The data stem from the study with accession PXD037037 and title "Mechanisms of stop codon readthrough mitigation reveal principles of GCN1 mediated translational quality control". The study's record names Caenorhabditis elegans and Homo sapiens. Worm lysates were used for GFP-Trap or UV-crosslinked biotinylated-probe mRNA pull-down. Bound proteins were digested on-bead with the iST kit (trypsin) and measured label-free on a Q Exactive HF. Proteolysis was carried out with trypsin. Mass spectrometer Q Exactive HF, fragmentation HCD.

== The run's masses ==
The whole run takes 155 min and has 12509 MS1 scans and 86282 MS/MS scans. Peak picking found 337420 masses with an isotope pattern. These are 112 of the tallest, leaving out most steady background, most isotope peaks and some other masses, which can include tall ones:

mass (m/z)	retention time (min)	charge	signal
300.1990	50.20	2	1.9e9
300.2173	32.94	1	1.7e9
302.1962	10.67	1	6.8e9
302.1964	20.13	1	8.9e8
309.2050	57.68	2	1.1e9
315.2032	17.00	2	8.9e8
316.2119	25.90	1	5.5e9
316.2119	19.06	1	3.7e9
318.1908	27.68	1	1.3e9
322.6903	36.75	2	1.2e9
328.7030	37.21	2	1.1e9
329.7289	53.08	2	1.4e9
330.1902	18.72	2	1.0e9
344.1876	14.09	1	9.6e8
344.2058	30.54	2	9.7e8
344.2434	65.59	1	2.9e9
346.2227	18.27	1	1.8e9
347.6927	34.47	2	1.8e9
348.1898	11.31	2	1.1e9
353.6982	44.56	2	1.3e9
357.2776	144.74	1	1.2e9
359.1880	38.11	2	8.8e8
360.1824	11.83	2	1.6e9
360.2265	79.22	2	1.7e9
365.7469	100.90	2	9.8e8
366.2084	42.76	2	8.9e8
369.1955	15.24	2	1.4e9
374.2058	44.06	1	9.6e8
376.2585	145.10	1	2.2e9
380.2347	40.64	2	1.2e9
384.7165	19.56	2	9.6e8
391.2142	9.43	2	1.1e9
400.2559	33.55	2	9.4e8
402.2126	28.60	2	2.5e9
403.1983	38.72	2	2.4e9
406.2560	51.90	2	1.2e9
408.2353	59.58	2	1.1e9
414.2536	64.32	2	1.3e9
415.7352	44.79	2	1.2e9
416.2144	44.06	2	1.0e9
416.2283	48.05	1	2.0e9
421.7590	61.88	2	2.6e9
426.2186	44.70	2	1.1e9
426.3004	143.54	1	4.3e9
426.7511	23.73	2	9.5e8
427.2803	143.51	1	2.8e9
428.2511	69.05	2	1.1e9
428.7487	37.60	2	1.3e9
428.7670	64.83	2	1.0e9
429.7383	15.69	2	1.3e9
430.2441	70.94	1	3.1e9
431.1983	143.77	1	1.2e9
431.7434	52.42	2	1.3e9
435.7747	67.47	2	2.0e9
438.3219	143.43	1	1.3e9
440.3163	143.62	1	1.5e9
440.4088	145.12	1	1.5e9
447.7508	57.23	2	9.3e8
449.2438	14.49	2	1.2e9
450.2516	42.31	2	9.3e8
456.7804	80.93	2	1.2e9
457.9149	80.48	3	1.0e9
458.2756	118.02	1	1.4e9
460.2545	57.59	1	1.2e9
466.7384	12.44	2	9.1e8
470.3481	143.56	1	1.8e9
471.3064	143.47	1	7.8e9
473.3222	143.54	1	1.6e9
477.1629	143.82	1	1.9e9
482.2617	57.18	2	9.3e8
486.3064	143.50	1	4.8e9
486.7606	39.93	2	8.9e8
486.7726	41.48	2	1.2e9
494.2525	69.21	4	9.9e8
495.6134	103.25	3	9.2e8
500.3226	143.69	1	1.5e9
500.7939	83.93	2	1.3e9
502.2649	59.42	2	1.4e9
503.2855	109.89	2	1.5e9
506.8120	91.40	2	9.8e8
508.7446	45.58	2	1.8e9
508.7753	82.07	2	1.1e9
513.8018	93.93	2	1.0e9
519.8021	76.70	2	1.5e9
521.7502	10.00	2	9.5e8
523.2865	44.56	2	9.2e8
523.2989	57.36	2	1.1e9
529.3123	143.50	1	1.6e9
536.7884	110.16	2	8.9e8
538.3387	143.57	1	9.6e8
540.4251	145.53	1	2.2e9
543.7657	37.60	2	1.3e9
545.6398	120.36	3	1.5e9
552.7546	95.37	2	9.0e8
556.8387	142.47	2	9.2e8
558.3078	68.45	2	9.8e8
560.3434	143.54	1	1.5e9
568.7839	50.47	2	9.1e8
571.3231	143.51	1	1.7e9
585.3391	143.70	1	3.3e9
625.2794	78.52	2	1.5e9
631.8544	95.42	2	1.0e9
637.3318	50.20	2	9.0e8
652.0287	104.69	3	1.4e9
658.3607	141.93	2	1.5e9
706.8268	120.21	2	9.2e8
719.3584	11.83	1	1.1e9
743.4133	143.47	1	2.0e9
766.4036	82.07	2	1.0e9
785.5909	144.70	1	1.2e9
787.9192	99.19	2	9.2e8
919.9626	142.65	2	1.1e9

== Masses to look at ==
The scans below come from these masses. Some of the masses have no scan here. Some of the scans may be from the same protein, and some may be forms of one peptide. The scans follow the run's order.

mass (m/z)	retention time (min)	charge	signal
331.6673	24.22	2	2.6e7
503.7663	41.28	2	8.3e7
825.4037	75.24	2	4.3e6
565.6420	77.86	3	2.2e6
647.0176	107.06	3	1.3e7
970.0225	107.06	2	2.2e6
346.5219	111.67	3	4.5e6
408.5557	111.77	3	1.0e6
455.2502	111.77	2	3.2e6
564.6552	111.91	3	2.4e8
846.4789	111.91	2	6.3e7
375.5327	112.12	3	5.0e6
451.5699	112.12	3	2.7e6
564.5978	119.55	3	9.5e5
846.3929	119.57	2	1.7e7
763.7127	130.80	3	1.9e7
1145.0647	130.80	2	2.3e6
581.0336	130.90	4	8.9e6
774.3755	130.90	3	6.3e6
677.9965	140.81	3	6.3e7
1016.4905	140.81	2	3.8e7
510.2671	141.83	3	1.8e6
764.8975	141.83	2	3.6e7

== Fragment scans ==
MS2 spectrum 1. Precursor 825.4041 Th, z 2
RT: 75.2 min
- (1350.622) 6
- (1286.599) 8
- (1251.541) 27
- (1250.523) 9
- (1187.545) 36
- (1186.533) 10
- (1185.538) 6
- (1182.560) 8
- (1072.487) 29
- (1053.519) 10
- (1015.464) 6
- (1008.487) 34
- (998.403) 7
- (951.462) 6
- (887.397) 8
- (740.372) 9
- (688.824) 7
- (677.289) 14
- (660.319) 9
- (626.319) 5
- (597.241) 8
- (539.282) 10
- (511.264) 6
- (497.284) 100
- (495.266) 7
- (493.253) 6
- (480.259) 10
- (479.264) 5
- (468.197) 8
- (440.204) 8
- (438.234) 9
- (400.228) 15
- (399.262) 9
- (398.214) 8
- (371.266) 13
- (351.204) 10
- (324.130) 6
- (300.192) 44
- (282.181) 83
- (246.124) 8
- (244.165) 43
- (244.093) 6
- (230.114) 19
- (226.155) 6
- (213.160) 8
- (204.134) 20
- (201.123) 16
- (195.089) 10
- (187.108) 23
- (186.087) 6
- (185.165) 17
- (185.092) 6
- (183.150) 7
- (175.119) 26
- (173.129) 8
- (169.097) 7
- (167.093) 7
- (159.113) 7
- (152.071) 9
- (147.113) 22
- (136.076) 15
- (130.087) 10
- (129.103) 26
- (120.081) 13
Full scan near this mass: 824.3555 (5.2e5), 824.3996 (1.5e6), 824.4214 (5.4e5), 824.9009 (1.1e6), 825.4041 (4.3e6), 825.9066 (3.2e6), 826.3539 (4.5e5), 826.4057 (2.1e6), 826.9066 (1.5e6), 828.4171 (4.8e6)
Ions assigned: y1 175.12 | y4 400.23 | y5 497.28 | y6 626.32 | y7 740.37 | y11 1251.54 | y12 1350.62 | b2 187.11 | b3 300.19 | b4 399.26 | y5-17 480.26 | b2-18 169.10 | b3-18 282.18 | a2 159.11 | a4 371.27 | internal-SL-28 173.13 | internal-LV-28 185.17 | internal-GQ 186.09 | internal-SL 201.12 | internal-LV 213.16 | internal-NE 244.09 | imm. Y 136.08
Best candidate: VSLVYGQM[Dioxidation]NEPPGAR
Probability correct: 85%
From: ATP synthase subunit beta, mitochondrial (atp-2, P46561)

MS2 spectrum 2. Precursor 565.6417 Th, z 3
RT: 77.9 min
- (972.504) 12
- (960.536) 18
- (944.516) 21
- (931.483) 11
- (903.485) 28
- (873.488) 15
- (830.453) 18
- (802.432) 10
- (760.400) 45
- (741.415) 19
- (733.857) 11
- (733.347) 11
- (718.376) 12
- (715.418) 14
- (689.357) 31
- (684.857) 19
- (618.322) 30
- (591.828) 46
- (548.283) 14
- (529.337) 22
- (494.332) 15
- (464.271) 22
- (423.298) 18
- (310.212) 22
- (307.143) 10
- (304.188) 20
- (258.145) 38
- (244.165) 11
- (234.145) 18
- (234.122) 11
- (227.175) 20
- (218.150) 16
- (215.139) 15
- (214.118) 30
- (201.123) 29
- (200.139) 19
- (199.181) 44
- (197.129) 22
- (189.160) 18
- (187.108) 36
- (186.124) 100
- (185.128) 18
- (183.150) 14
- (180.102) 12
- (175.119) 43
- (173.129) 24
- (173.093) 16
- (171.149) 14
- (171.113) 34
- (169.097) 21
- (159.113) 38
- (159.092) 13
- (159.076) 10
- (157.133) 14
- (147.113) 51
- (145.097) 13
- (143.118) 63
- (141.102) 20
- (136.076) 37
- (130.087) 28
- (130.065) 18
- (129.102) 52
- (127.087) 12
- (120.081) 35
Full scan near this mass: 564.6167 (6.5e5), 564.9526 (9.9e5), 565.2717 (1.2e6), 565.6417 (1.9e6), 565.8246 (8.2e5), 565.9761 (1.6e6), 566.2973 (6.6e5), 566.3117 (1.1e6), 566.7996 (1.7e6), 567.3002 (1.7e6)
Ions assigned: y1 147.11 | y2 234.15 | y9 972.50 | y11(2+) 591.83 | y13(2+) 684.86 | b2 214.12 | y1-18 129.10 | y1-17 130.09 | y4-17(2+) 201.12 | a2 186.12
Best candidate: NVIGEPIDERGPIASK
Probability correct: 90%
From: ATP synthase subunit beta, mitochondrial (atp-2, P46561)

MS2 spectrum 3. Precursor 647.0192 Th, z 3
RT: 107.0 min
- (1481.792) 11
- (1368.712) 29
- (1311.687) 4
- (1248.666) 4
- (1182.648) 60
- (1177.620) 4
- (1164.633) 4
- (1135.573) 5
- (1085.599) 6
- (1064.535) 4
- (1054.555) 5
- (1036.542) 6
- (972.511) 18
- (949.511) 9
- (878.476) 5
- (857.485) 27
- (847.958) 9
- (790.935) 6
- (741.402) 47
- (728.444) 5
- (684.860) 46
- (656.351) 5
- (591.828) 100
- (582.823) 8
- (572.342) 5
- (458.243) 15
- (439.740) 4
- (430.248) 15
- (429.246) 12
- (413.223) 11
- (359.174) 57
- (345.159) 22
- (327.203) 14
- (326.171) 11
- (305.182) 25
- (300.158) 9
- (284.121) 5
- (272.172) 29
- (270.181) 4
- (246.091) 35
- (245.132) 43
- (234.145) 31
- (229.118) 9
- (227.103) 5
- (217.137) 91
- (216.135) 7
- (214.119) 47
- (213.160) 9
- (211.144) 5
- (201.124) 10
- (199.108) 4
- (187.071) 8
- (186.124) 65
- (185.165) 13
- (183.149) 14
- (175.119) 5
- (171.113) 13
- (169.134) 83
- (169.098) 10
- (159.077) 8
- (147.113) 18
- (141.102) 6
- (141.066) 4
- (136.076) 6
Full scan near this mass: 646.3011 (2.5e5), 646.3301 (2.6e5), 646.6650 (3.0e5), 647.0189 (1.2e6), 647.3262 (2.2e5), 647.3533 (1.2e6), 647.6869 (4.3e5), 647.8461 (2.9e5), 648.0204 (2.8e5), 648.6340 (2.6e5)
Compared with scan 2, the neutral mass is about 244.13 Da heavier. The peaks in common include that scan's y1, y2, y9, y11(2+) and y13(2+). Moved by the same mass: that scan's b2 to 458.24 (b4 here).
Ions assigned: y1 147.11 | y2 234.15 | y3 305.18 | y6 572.34 | y7 728.44 | y8 857.49 | y8(2+) 429.25 | y9 972.51 | y10 1085.60 | y11 1182.65 | y11(2+) 591.83 | y12 1311.69 | y12(2+) 656.35 | y13 1368.71 | y13(2+) 684.86 | y14 1481.79 | y14(2+) 741.40 | y15(2+) 790.94 | y16(2+) 847.96 | b2 245.13 | b3 359.17 | b4 458.24 | y2-18 216.14 | y4-17(2+) 201.12 | y11-18 1164.63 | y11-18(2+) 582.82 | b9-18 949.51 | b10-18 1064.54 | a2 217.14 | a4 430.25 | internal-AS-18 141.07 | internal-AS 159.08 | internal-IG 171.11 | internal-PI-28 183.15 | internal-VI-28 185.17 | internal-NV-28 186.12 | internal-GE 187.07 | internal-EP-28 199.11 | internal-PI 211.14 | internal-VI 213.16 | internal-NV 214.12 | internal-EP 227.10 | internal-ID 229.12 | internal-MN 246.09 | internal-VIG 270.18 | internal-IGE 300.16 | internal-PID 326.17 | internal-NVI 327.20 | internal-MNV 345.16
Best candidate: IMNVIGEPIDERGPIASK
Probability correct: 99%
From: ATP synthase subunit beta, mitochondrial (atp-2, P46561)

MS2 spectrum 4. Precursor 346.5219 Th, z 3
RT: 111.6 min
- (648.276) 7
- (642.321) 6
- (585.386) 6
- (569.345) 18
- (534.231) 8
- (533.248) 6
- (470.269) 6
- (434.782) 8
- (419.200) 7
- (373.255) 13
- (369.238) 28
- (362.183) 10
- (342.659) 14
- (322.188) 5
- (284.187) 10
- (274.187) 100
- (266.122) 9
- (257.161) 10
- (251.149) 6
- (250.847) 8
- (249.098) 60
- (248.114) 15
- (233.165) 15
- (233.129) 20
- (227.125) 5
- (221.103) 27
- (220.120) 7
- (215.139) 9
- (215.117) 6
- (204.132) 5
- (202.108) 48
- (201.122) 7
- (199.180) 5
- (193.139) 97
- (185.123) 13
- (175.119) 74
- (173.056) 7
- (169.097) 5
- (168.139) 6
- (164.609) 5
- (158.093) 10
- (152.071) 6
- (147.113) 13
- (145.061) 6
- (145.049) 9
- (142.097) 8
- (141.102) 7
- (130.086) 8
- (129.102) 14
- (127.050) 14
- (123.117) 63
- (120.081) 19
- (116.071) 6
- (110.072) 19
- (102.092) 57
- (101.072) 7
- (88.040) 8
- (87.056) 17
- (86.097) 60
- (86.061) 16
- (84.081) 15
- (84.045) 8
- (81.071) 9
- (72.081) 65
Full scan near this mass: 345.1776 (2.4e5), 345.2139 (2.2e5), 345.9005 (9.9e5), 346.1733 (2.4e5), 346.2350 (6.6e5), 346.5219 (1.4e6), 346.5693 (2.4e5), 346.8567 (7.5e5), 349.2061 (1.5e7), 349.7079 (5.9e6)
Ions assigned: y1 175.12 | y2 274.19 | y3 373.26 | b2 266.12 | y1-17 158.09 | y2-17 257.16 | y4-17 470.27 | y6-17 642.32 | b2-18 248.11 | b2-17 249.10 | b3-17 362.18 | b4-17 419.20 | b5-18 533.25 | b5-17 534.23 | b6-17 648.28 | a1 101.07 | internal-GD-28 145.06 | internal-GD 173.06 | internal-HL 251.15 | imm. V 72.08 | imm. Q-17 84.05 | imm. L/I 86.10 | imm. N 87.06 | imm. D 88.04 | imm. H 110.07
Best candidate: QHLGDNVVR
Probability correct: 99%
From: ATP synthase subunit beta, mitochondrial (atp-2, P46561)

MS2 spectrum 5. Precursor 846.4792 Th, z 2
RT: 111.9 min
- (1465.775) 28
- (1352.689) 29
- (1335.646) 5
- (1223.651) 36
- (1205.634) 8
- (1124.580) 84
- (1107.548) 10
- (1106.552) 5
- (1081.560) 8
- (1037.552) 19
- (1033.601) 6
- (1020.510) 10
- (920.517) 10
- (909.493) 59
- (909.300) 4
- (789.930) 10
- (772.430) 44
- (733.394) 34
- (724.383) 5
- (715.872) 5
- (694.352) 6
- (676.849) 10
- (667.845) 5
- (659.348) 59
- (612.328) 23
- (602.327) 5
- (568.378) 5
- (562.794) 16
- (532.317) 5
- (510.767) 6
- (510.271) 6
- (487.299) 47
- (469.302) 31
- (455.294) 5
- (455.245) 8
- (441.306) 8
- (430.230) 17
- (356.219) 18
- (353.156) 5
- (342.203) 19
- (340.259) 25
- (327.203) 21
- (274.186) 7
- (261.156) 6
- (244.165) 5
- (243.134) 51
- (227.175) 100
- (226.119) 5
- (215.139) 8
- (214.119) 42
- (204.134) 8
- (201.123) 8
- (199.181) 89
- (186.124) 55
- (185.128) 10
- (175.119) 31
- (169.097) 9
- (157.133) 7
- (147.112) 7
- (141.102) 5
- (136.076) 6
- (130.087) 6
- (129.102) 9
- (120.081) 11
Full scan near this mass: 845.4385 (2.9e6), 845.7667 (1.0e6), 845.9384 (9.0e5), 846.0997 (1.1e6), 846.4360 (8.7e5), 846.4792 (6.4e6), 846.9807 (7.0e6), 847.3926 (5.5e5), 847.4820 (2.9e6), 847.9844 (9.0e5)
Relative to scan 4, the neutral mass is about 654.40 Da heavier. Shared peaks include that scan's y1 and y2. Shifted by that mass: that scan's b2 to 920.52 (b8 here).
Ions assigned: y1 175.12 | y2 274.19 | y4 487.30 | y5 602.33 | y6 659.35 | y7 772.43 | y8 909.49 | y8(2+) 455.25 | y9 1037.55 | y10 1124.58 | y10(2+) 562.79 | y11 1223.65 | y11(2+) 612.33 | y12 1352.69 | y12(2+) 676.85 | y13 1465.78 | y13(2+) 733.39 | y14(2+) 789.93 | b2 227.18 | b3 340.26 | b4 469.30 | b8 920.52 | b9 1033.60 | y9-17 1020.51 | y9-18(2+) 510.27 | y9-17(2+) 510.77 | y10-17 1107.55 | y12-18(2+) 667.85 | y13-18(2+) 724.38 | a2 199.18 | a4 441.31 | internal-NV-28 186.12 | internal-NV 214.12 | internal-LE-28 215.14 | internal-LE 243.13 | internal-LEV 342.20 | internal-SQH 353.16 | internal-ILE 356.22
Best candidate: LILEVSQHLGDNVVR
Probability correct: 99%
From: ATP synthase subunit beta, mitochondrial (atp-2, P46561)

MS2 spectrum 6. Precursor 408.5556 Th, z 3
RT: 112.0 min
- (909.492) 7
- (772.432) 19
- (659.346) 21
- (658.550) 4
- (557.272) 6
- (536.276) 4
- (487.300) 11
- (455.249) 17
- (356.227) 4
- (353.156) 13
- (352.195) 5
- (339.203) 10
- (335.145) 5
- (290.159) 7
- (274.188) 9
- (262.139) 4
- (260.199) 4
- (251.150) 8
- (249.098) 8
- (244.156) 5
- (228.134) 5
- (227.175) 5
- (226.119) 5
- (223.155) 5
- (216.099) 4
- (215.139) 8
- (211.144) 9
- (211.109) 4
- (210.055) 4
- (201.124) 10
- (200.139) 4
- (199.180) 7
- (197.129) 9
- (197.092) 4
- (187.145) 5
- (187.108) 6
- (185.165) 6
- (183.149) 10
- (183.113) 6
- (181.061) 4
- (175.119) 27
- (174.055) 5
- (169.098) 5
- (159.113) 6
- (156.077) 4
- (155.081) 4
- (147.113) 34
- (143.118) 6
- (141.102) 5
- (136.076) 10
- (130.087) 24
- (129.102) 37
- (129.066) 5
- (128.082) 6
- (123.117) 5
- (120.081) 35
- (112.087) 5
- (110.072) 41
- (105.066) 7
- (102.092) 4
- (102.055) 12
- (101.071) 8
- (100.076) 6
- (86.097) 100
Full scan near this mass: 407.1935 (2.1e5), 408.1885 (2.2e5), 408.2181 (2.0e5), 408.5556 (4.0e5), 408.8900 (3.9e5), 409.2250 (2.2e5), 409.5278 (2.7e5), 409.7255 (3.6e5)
Against scan 5, this peptide measures about 468.30 Da lighter. Shared peaks include that scan's y1, y2, y4, y6, y7, y8 and y8(2+).
Ions assigned: y1 175.12 | y2 274.19 | y4 487.30 | y4(2+) 244.16 | y6 659.35 | y7 772.43 | y8 909.49 | y8(2+) 455.25 | b2 187.11 | y3-17 356.23 | b2-18 169.10 | a2 159.11 | internal-SQ 216.10 | internal-HL-28 223.16 | internal-HL 251.15 | internal-SQH-18 335.15 | internal-SQH 353.16 | imm. L/I 86.10 | imm. Q 101.07 | imm. H 110.07 | imm. R-17 112.09
Best candidate: VSQHLGDNVVR
Probability correct: 99%
From: ATP synthase subunit beta, mitochondrial (atp-2, P46561)

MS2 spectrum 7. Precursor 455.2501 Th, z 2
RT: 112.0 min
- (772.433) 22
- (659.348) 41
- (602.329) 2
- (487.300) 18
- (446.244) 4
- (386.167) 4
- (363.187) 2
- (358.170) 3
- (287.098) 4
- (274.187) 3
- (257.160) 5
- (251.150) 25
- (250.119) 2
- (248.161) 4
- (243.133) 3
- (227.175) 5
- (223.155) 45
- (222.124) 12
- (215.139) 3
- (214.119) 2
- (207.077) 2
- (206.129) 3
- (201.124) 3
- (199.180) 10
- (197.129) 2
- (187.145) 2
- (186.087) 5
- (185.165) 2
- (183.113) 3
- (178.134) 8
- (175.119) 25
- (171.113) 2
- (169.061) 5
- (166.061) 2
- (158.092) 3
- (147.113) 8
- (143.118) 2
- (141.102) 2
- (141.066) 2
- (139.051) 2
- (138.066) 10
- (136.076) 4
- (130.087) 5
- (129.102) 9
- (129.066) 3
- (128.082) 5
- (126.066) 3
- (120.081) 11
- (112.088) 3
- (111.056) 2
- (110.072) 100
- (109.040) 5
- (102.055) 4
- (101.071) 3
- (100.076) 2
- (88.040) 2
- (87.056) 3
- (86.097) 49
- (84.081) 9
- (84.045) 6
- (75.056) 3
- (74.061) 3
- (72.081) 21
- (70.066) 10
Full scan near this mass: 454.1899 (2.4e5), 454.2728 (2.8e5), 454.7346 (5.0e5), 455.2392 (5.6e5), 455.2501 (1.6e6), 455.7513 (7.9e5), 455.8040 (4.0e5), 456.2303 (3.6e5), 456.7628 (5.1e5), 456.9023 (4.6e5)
Relative to scan 6, this peptide measures about 314.16 Da lighter. The two peak together, so the shorter may have broken off the longer in the ion source. Shared peaks include that scan's y1, y2, y4, y6 and y7.
Ions assigned: y1 175.12 | y2 274.19 | y4 487.30 | y5 602.33 | y6 659.35 | y7 772.43 | b2 251.15 | y1-17 158.09 | y2-17 257.16 | a2 223.16 | precursor-18(2+) 446.24 | internal-LG-28 143.12 | internal-LG 171.11 | internal-NV 214.12 | internal-GDN 287.10 | internal-GDNV 386.17 | imm. V 72.08 | imm. L/I 86.10 | imm. N 87.06 | imm. D 88.04 | imm. H 110.07 | imm. R-17 112.09
Best candidate: HLGDNVVR
Probability correct: 99%
From: ATP synthase subunit beta, mitochondrial (atp-2, P46561)

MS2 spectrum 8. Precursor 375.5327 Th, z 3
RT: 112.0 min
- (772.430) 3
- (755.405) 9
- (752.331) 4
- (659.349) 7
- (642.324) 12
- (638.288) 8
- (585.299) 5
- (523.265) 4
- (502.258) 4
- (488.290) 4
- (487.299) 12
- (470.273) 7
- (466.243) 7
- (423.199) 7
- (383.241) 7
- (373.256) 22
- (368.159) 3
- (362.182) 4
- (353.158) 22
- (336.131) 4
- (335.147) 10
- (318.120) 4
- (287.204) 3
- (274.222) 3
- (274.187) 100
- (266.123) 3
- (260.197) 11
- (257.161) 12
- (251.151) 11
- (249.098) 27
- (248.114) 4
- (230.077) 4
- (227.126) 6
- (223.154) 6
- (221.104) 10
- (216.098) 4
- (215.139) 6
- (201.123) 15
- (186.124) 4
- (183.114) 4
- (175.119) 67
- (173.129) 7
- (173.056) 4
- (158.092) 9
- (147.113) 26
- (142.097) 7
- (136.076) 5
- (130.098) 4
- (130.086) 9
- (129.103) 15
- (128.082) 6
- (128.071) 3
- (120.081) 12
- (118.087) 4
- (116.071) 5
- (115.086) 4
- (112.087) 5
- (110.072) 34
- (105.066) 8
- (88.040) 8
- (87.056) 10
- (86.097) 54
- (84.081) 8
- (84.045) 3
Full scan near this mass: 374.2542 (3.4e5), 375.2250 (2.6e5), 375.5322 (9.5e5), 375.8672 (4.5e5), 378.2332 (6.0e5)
Relative to scan 4, this peptide measures about 87.03 Da heavier. Shared peaks include scan 4's y1, y2 and y3. Moved by the same mass: scan 4's b2 to 353.16 (b3 here).
Ions assigned: y1 175.12 | y2 274.19 | y3 373.26 | y4 487.30 | y6 659.35 | y7 772.43 | b2 216.10 | b3 353.16 | b4 466.24 | b5 523.27 | b6 638.29 | b7 752.33 | y1-17 158.09 | y2-17 257.16 | y4-17 470.27 | y5-17 585.30 | y6-17 642.32 | y7-17 755.41 | b3-18 335.15 | b3-17 336.13 | b7-17(2+) 368.16 | internal-GD 173.06 | internal-HL-28 223.15 | internal-DN 230.08 | internal-HL 251.15 | internal-QH 266.12 | internal-HLGD 423.20 | imm. Q-17 84.05 | imm. L/I 86.10 | imm. N 87.06 | imm. D 88.04 | imm. H 110.07 | imm. R-17 112.09
Best candidate: SQHLGDNVVR
Probability correct: 99%
From: ATP synthase subunit beta, mitochondrial (atp-2, P46561)

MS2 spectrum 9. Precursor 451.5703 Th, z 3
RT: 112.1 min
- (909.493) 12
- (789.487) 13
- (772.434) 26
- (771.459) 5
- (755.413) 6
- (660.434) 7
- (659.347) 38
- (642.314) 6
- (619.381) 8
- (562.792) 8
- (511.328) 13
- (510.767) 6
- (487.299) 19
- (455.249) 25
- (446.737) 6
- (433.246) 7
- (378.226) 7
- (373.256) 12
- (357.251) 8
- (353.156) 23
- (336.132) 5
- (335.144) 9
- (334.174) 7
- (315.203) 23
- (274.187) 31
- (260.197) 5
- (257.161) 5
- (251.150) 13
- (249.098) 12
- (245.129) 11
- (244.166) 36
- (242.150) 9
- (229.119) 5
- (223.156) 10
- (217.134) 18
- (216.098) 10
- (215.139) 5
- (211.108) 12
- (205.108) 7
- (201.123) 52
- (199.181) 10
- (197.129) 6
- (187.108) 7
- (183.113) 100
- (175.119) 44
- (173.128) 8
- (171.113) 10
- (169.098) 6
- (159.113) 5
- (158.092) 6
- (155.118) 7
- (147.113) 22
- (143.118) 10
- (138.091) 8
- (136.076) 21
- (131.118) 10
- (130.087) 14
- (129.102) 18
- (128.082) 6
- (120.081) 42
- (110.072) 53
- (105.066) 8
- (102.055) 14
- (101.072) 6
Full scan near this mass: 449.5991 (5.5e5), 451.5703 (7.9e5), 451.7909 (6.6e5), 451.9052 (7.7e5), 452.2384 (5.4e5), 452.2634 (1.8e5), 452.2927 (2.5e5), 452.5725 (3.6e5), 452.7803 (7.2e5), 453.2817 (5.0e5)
Compared with scan 6, this peptide measures about 129.04 Da heavier. The peaks in common include that scan's y1, y2, y4, y6, y7, y8 and y8(2+).
Ions assigned: y1 175.12 | y2 274.19 | y3 373.26 | y4 487.30 | y6 659.35 | y7 772.43 | y8 909.49 | y8(2+) 455.25 | y10(2+) 562.79 | b2 229.12 | y1-17 158.09 | y2-17 257.16 | y8-17(2+) 446.74 | y9-17(2+) 510.77 | b2-18 211.11 | a1 102.06 | a2 201.12 | internal-SQH-18 335.14 | internal-SQH 353.16 | imm. Q 101.07 | imm. H 110.07
Best candidate: EVSQHLGDNVVR
Probability correct: 99%
From: ATP synthase subunit beta, mitochondrial (atp-2, P46561)

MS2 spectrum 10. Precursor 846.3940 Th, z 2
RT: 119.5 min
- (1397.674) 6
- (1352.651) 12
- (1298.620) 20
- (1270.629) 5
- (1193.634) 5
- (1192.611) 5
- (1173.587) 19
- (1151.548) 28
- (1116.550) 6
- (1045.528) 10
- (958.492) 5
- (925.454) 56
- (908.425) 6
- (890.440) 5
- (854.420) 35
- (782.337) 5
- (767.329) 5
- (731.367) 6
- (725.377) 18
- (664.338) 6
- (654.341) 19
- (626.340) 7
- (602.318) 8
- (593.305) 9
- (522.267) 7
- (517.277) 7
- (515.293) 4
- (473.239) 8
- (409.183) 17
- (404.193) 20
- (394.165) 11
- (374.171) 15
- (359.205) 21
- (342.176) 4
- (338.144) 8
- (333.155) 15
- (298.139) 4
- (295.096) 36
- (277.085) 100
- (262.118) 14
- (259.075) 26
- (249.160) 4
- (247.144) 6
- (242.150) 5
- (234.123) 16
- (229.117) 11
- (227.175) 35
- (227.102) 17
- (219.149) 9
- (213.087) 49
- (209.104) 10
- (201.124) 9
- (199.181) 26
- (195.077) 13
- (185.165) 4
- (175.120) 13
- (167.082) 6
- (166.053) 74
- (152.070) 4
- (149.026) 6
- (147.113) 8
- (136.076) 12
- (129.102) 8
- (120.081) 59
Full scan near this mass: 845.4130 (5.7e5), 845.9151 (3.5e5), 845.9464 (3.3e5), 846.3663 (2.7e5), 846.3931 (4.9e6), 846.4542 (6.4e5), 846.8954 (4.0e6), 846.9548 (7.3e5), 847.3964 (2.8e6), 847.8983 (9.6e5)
Ions assigned: y1 166.05 | y2 295.10 | y3 394.17 | y6 767.33 | b2 262.12 | b3 333.16 | b4 404.19 | b5 517.28 | b6 654.34 | b7 725.38 | b8 854.42 | b9 925.45 | b11 1151.55 | b12 1298.62 | b13 1397.67 | y2-18 277.09 | b9-17 908.43 | a2 234.12 | a6 626.34 | a12 1270.63 | internal-VE-28 201.12 | internal-HA 209.10 | internal-FV-28 219.15 | internal-PE 227.10 | internal-VE 229.12 | internal-FV 247.14 | internal-EAP 298.14 | internal-HAE 338.14 | internal-PEF 374.17 | internal-HAEA 409.18 | internal-PEFV 473.24 | imm. F 120.08
Best candidate: NFAAIHAEAPEFVEM[Oxidation]
Probability correct: 99%
From: ATP synthase subunit beta, mitochondrial (atp-2, P46561)

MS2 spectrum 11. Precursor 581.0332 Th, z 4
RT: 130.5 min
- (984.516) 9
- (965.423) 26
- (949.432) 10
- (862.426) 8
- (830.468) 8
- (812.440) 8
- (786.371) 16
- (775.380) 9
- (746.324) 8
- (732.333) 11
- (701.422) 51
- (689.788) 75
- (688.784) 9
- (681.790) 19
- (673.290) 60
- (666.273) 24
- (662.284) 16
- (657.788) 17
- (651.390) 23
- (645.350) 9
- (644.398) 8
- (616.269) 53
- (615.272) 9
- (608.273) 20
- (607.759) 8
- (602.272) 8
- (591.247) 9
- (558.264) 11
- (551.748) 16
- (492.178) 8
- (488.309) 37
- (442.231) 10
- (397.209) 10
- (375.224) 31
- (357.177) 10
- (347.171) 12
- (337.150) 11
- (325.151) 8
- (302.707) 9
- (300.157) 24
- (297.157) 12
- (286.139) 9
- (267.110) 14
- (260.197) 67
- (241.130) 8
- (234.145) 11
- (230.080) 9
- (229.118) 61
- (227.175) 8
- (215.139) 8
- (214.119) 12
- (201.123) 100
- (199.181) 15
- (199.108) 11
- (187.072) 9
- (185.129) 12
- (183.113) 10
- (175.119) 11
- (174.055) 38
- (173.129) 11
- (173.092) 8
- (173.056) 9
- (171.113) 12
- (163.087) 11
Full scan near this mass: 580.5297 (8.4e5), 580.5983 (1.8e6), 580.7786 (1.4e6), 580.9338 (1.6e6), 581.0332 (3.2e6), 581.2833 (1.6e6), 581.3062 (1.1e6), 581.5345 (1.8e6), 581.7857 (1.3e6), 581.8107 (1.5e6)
Ions assigned: y2 260.20 | y3 375.22 | y4 488.31 | y6 644.40 | y7 701.42 | y8 830.47 | b5 558.26 | b6 673.29 | b6(2+) 337.15 | b7 786.37 | b8 949.43 | b9(2+) 551.75 | b10(2+) 616.27 | b11(2+) 689.79 | b12(2+) 746.32 | y8-18 812.44 | b2-17 241.13 | b10-17(2+) 607.76 | b17-17(2+) 965.42 | internal-EG 187.07 | internal-DL-28 201.12 | internal-GGV 214.12 | internal-DL 229.12 | internal-IEG 300.16 | internal-IEGG 357.18
Best candidate: TREGNDLYH[Oxidation]EM[Oxidation]IEGGVIDLK
Probability correct: 85%
From: ATP synthase subunit beta, mitochondrial (atp-2, P46561)

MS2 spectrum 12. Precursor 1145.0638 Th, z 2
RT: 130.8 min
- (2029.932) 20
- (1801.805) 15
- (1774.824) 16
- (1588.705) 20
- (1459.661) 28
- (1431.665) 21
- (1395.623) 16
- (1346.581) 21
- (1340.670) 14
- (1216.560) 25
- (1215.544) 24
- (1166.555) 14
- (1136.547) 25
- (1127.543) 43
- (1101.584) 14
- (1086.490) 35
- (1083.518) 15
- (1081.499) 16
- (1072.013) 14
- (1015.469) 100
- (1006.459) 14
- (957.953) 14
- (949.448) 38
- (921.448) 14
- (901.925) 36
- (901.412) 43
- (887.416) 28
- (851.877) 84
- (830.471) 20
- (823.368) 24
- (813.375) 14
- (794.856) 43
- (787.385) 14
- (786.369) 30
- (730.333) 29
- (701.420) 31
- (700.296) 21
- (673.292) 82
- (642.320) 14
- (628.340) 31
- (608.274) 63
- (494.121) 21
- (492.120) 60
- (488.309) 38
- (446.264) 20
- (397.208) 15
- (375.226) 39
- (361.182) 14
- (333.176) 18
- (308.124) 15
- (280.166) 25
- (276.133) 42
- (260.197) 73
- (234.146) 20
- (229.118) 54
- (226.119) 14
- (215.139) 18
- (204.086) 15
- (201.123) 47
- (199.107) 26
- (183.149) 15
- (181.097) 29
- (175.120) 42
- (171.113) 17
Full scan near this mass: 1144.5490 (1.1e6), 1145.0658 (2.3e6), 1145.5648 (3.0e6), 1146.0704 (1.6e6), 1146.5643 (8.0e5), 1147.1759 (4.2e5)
Relative to scan 11, the neutral mass is about 31.99 Da lighter. The peaks in common include scan 11's b6, b7, b8, y2, y3, y4, y7 and y8. Moved by the same mass, divided by the ion's charge: scan 11's b12(2+) to 730.33.
Ions assigned: y2 260.20 | y3 375.23 | y4 488.31 | y7 701.42 | y8 830.47 | y12 1340.67 | b6 673.29 | b7 786.37 | b8 949.45 | b9 1086.49 | b10 1215.54 | b10(2+) 608.27 | b11 1346.58 | b12 1459.66 | b12(2+) 730.33 | b13 1588.71 | b13(2+) 794.86 | b14(2+) 823.37 | b15(2+) 851.88 | b16 1801.81 | b16(2+) 901.41 | b17(2+) 957.95 | b18 2029.93 | b18(2+) 1015.47 | b19(2+) 1072.01 | b18-18(2+) 1006.46 | a8 921.45 | a12 1431.67 | precursor-17(2+) 1136.55 | internal-DL-28 201.12 | internal-DL 229.12
Best candidate: TREGNDLYHEMIEGGVIDLK
Probability correct: 99%
From: ATP synthase subunit beta, mitochondrial (atp-2, P46561)

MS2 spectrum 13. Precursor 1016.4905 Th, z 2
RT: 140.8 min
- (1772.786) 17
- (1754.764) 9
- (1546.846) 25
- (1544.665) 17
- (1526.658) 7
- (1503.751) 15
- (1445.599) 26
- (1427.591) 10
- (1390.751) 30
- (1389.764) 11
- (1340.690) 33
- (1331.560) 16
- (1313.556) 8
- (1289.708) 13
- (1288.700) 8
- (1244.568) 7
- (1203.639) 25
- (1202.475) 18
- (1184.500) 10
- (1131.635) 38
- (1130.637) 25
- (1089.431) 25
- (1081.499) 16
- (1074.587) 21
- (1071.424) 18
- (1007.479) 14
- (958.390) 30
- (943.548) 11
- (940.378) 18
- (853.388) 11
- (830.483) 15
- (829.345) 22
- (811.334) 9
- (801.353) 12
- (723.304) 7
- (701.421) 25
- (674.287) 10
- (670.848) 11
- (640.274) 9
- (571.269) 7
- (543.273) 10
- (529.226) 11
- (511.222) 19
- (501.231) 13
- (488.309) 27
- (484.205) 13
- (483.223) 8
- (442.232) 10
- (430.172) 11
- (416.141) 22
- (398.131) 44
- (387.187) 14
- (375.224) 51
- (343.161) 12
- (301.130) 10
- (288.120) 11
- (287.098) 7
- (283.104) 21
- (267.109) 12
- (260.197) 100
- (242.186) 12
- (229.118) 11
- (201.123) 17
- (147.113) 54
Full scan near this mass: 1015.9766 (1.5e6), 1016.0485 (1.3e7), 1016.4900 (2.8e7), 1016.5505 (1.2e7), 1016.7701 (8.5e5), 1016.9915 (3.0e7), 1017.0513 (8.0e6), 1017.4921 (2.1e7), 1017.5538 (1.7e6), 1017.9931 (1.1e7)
Compared with scan 12, this peptide measures about 257.15 Da lighter. Recurring here: scan 12's y2, y3, y4, y7 and y12. Moved by the same mass: scan 12's b6 to 416.14 (b4 here), b7 to 529.23 (b5 here), b9 to 829.35 (b7 here), b10 to 958.39 (b8 here), b11 to 1089.43 (b9 here).
Ions assigned: y1 147.11 | y2 260.20 | y3 375.22 | y4 488.31 | y7 701.42 | y9 943.55 | y10 1074.59 | y11 1203.64 | y12 1340.69 | y12(2+) 670.85 | y13 1503.75 | b4 416.14 | b5 529.23 | b7 829.35 | b8 958.39 | b9 1089.43 | b11 1331.56 | b13 1445.60 | b13(2+) 723.30 | b14 1544.67 | b16 1772.79 | y2-18 242.19 | b3-18 283.10 | b4-18 398.13 | b7-18 811.33 | b8-18 940.38 | b9-18 1071.42 | b10-18 1184.50 | b11-18 1313.56 | b13-18 1427.59 | b14-18 1526.66 | b16-18 1754.76 | a5 501.23 | a7 801.35 | precursor-18(2+) 1007.48 | internal-DL-28 201.12 | internal-DL 229.12 | internal-HE 267.11 | internal-GND 287.10 | internal-YH 301.13 | internal-NDL 343.16 | internal-YHE 430.17
Best candidate: EGNDLYHEMIEGGVIDLK
Probability correct: 99%
From: ATP synthase subunit beta, mitochondrial (atp-2, P46561)

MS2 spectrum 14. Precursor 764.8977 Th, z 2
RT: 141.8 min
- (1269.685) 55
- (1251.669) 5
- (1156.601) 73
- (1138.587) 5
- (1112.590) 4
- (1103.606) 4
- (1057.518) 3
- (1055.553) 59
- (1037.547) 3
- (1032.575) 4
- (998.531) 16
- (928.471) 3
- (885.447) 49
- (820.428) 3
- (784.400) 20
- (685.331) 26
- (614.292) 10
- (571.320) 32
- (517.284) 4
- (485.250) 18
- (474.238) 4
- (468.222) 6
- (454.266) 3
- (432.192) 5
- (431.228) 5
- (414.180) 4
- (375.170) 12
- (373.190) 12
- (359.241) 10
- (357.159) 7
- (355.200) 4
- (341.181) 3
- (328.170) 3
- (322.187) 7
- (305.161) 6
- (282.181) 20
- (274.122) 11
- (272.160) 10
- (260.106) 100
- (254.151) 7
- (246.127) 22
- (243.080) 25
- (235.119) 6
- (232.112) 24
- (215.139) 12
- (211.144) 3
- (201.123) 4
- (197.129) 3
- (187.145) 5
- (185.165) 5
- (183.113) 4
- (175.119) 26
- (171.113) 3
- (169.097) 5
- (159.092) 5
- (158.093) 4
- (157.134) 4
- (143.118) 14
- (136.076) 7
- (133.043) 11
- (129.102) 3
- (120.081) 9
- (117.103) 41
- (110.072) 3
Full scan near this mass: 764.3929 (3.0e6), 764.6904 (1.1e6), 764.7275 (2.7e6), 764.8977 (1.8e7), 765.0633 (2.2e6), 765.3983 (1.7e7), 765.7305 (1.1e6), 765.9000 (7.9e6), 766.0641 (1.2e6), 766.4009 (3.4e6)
Ions assigned: y1 175.12 | y2 322.19 | y3 485.25 | y4 614.29 | y5 685.33 | y6 784.40 | y7 885.45 | y8 998.53 | y9 1055.55 | y10 1156.60 | y11 1269.69 | b2 260.11 | b3 373.19 | b4 474.24 | y1-17 158.09 | y2-17 305.16 | y3-17 468.22 | y9-18 1037.55 | y10-18 1138.59 | y11-18 1251.67 | a2 232.11 | internal-GL-28 143.12 | internal-GL 171.11 | internal-TV-18 183.11 | internal-LT-28 187.15 | internal-LT-18 197.13 | internal-TV 201.12 | internal-LT 215.14 | internal-C[Carbamidomethyl]L-28 246.13 | internal-LTG-18 254.15 | internal-LTG 272.16 | internal-C[Carbamidomethyl]L 274.12 | internal-C[Carbamidomethyl]LT-18 357.16 | internal-C[Carbamidomethyl]LT 375.17 | internal-C[Carbamidomethyl]LTG 432.19 | imm. F 120.08 | imm. C(cam) 133.04 | imm. Y 136.08
Best candidate: VC[Carbamidomethyl]LTGLTVAEYFR
Probability correct: 99%
From: ATP synthase subunit beta, mitochondrial (atp-2, P46561)

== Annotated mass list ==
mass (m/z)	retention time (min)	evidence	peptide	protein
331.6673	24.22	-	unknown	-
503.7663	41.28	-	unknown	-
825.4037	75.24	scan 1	VSLVYGQM[Dioxidation]NEPPGAR	atp-2
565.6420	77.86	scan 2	NVIGEPIDERGPIASK	atp-2
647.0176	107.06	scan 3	IMNVIGEPIDERGPIASK	atp-2
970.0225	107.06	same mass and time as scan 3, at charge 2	IMNVIGEPIDERGPIASK	atp-2
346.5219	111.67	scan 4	QHLGDNVVR	atp-2
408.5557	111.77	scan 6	VSQHLGDNVVR	atp-2
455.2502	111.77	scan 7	HLGDNVVR	atp-2
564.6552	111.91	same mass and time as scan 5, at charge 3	LILEVSQHLGDNVVR	atp-2
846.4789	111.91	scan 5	LILEVSQHLGDNVVR	atp-2
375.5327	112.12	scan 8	SQHLGDNVVR	atp-2
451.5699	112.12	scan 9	EVSQHLGDNVVR	atp-2
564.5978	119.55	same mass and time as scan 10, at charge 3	NFAAIHAEAPEFVEM[Oxidation]	atp-2
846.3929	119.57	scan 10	NFAAIHAEAPEFVEM[Oxidation]	atp-2
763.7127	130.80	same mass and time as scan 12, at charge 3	TREGNDLYHEMIEGGVIDLK	atp-2
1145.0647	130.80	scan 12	TREGNDLYHEMIEGGVIDLK	atp-2
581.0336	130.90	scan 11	TREGNDLYH[Oxidation]EM[Oxidation]IEGGVIDLK	atp-2
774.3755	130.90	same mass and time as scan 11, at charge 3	TREGNDLYH[Oxidation]EM[Oxidation]IEGGVIDLK	atp-2
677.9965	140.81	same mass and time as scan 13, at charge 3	EGNDLYHEMIEGGVIDLK	atp-2
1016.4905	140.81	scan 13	EGNDLYHEMIEGGVIDLK	atp-2
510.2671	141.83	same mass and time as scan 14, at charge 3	VC[Carbamidomethyl]LTGLTVAEYFR	atp-2
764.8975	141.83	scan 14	VC[Carbamidomethyl]LTGLTVAEYFR	atp-2

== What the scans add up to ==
- Scans 1, 2, 3, 4, 5, 6, 7, 8, 9, 10, 11, 12, 13 and 14: 13 peptides of ATP synthase subunit beta, mitochondrial (atp-2, P46561). These scans cover residues 104-118, 153-185, 249-268, 274-288 and 291-303 of its 538 residues.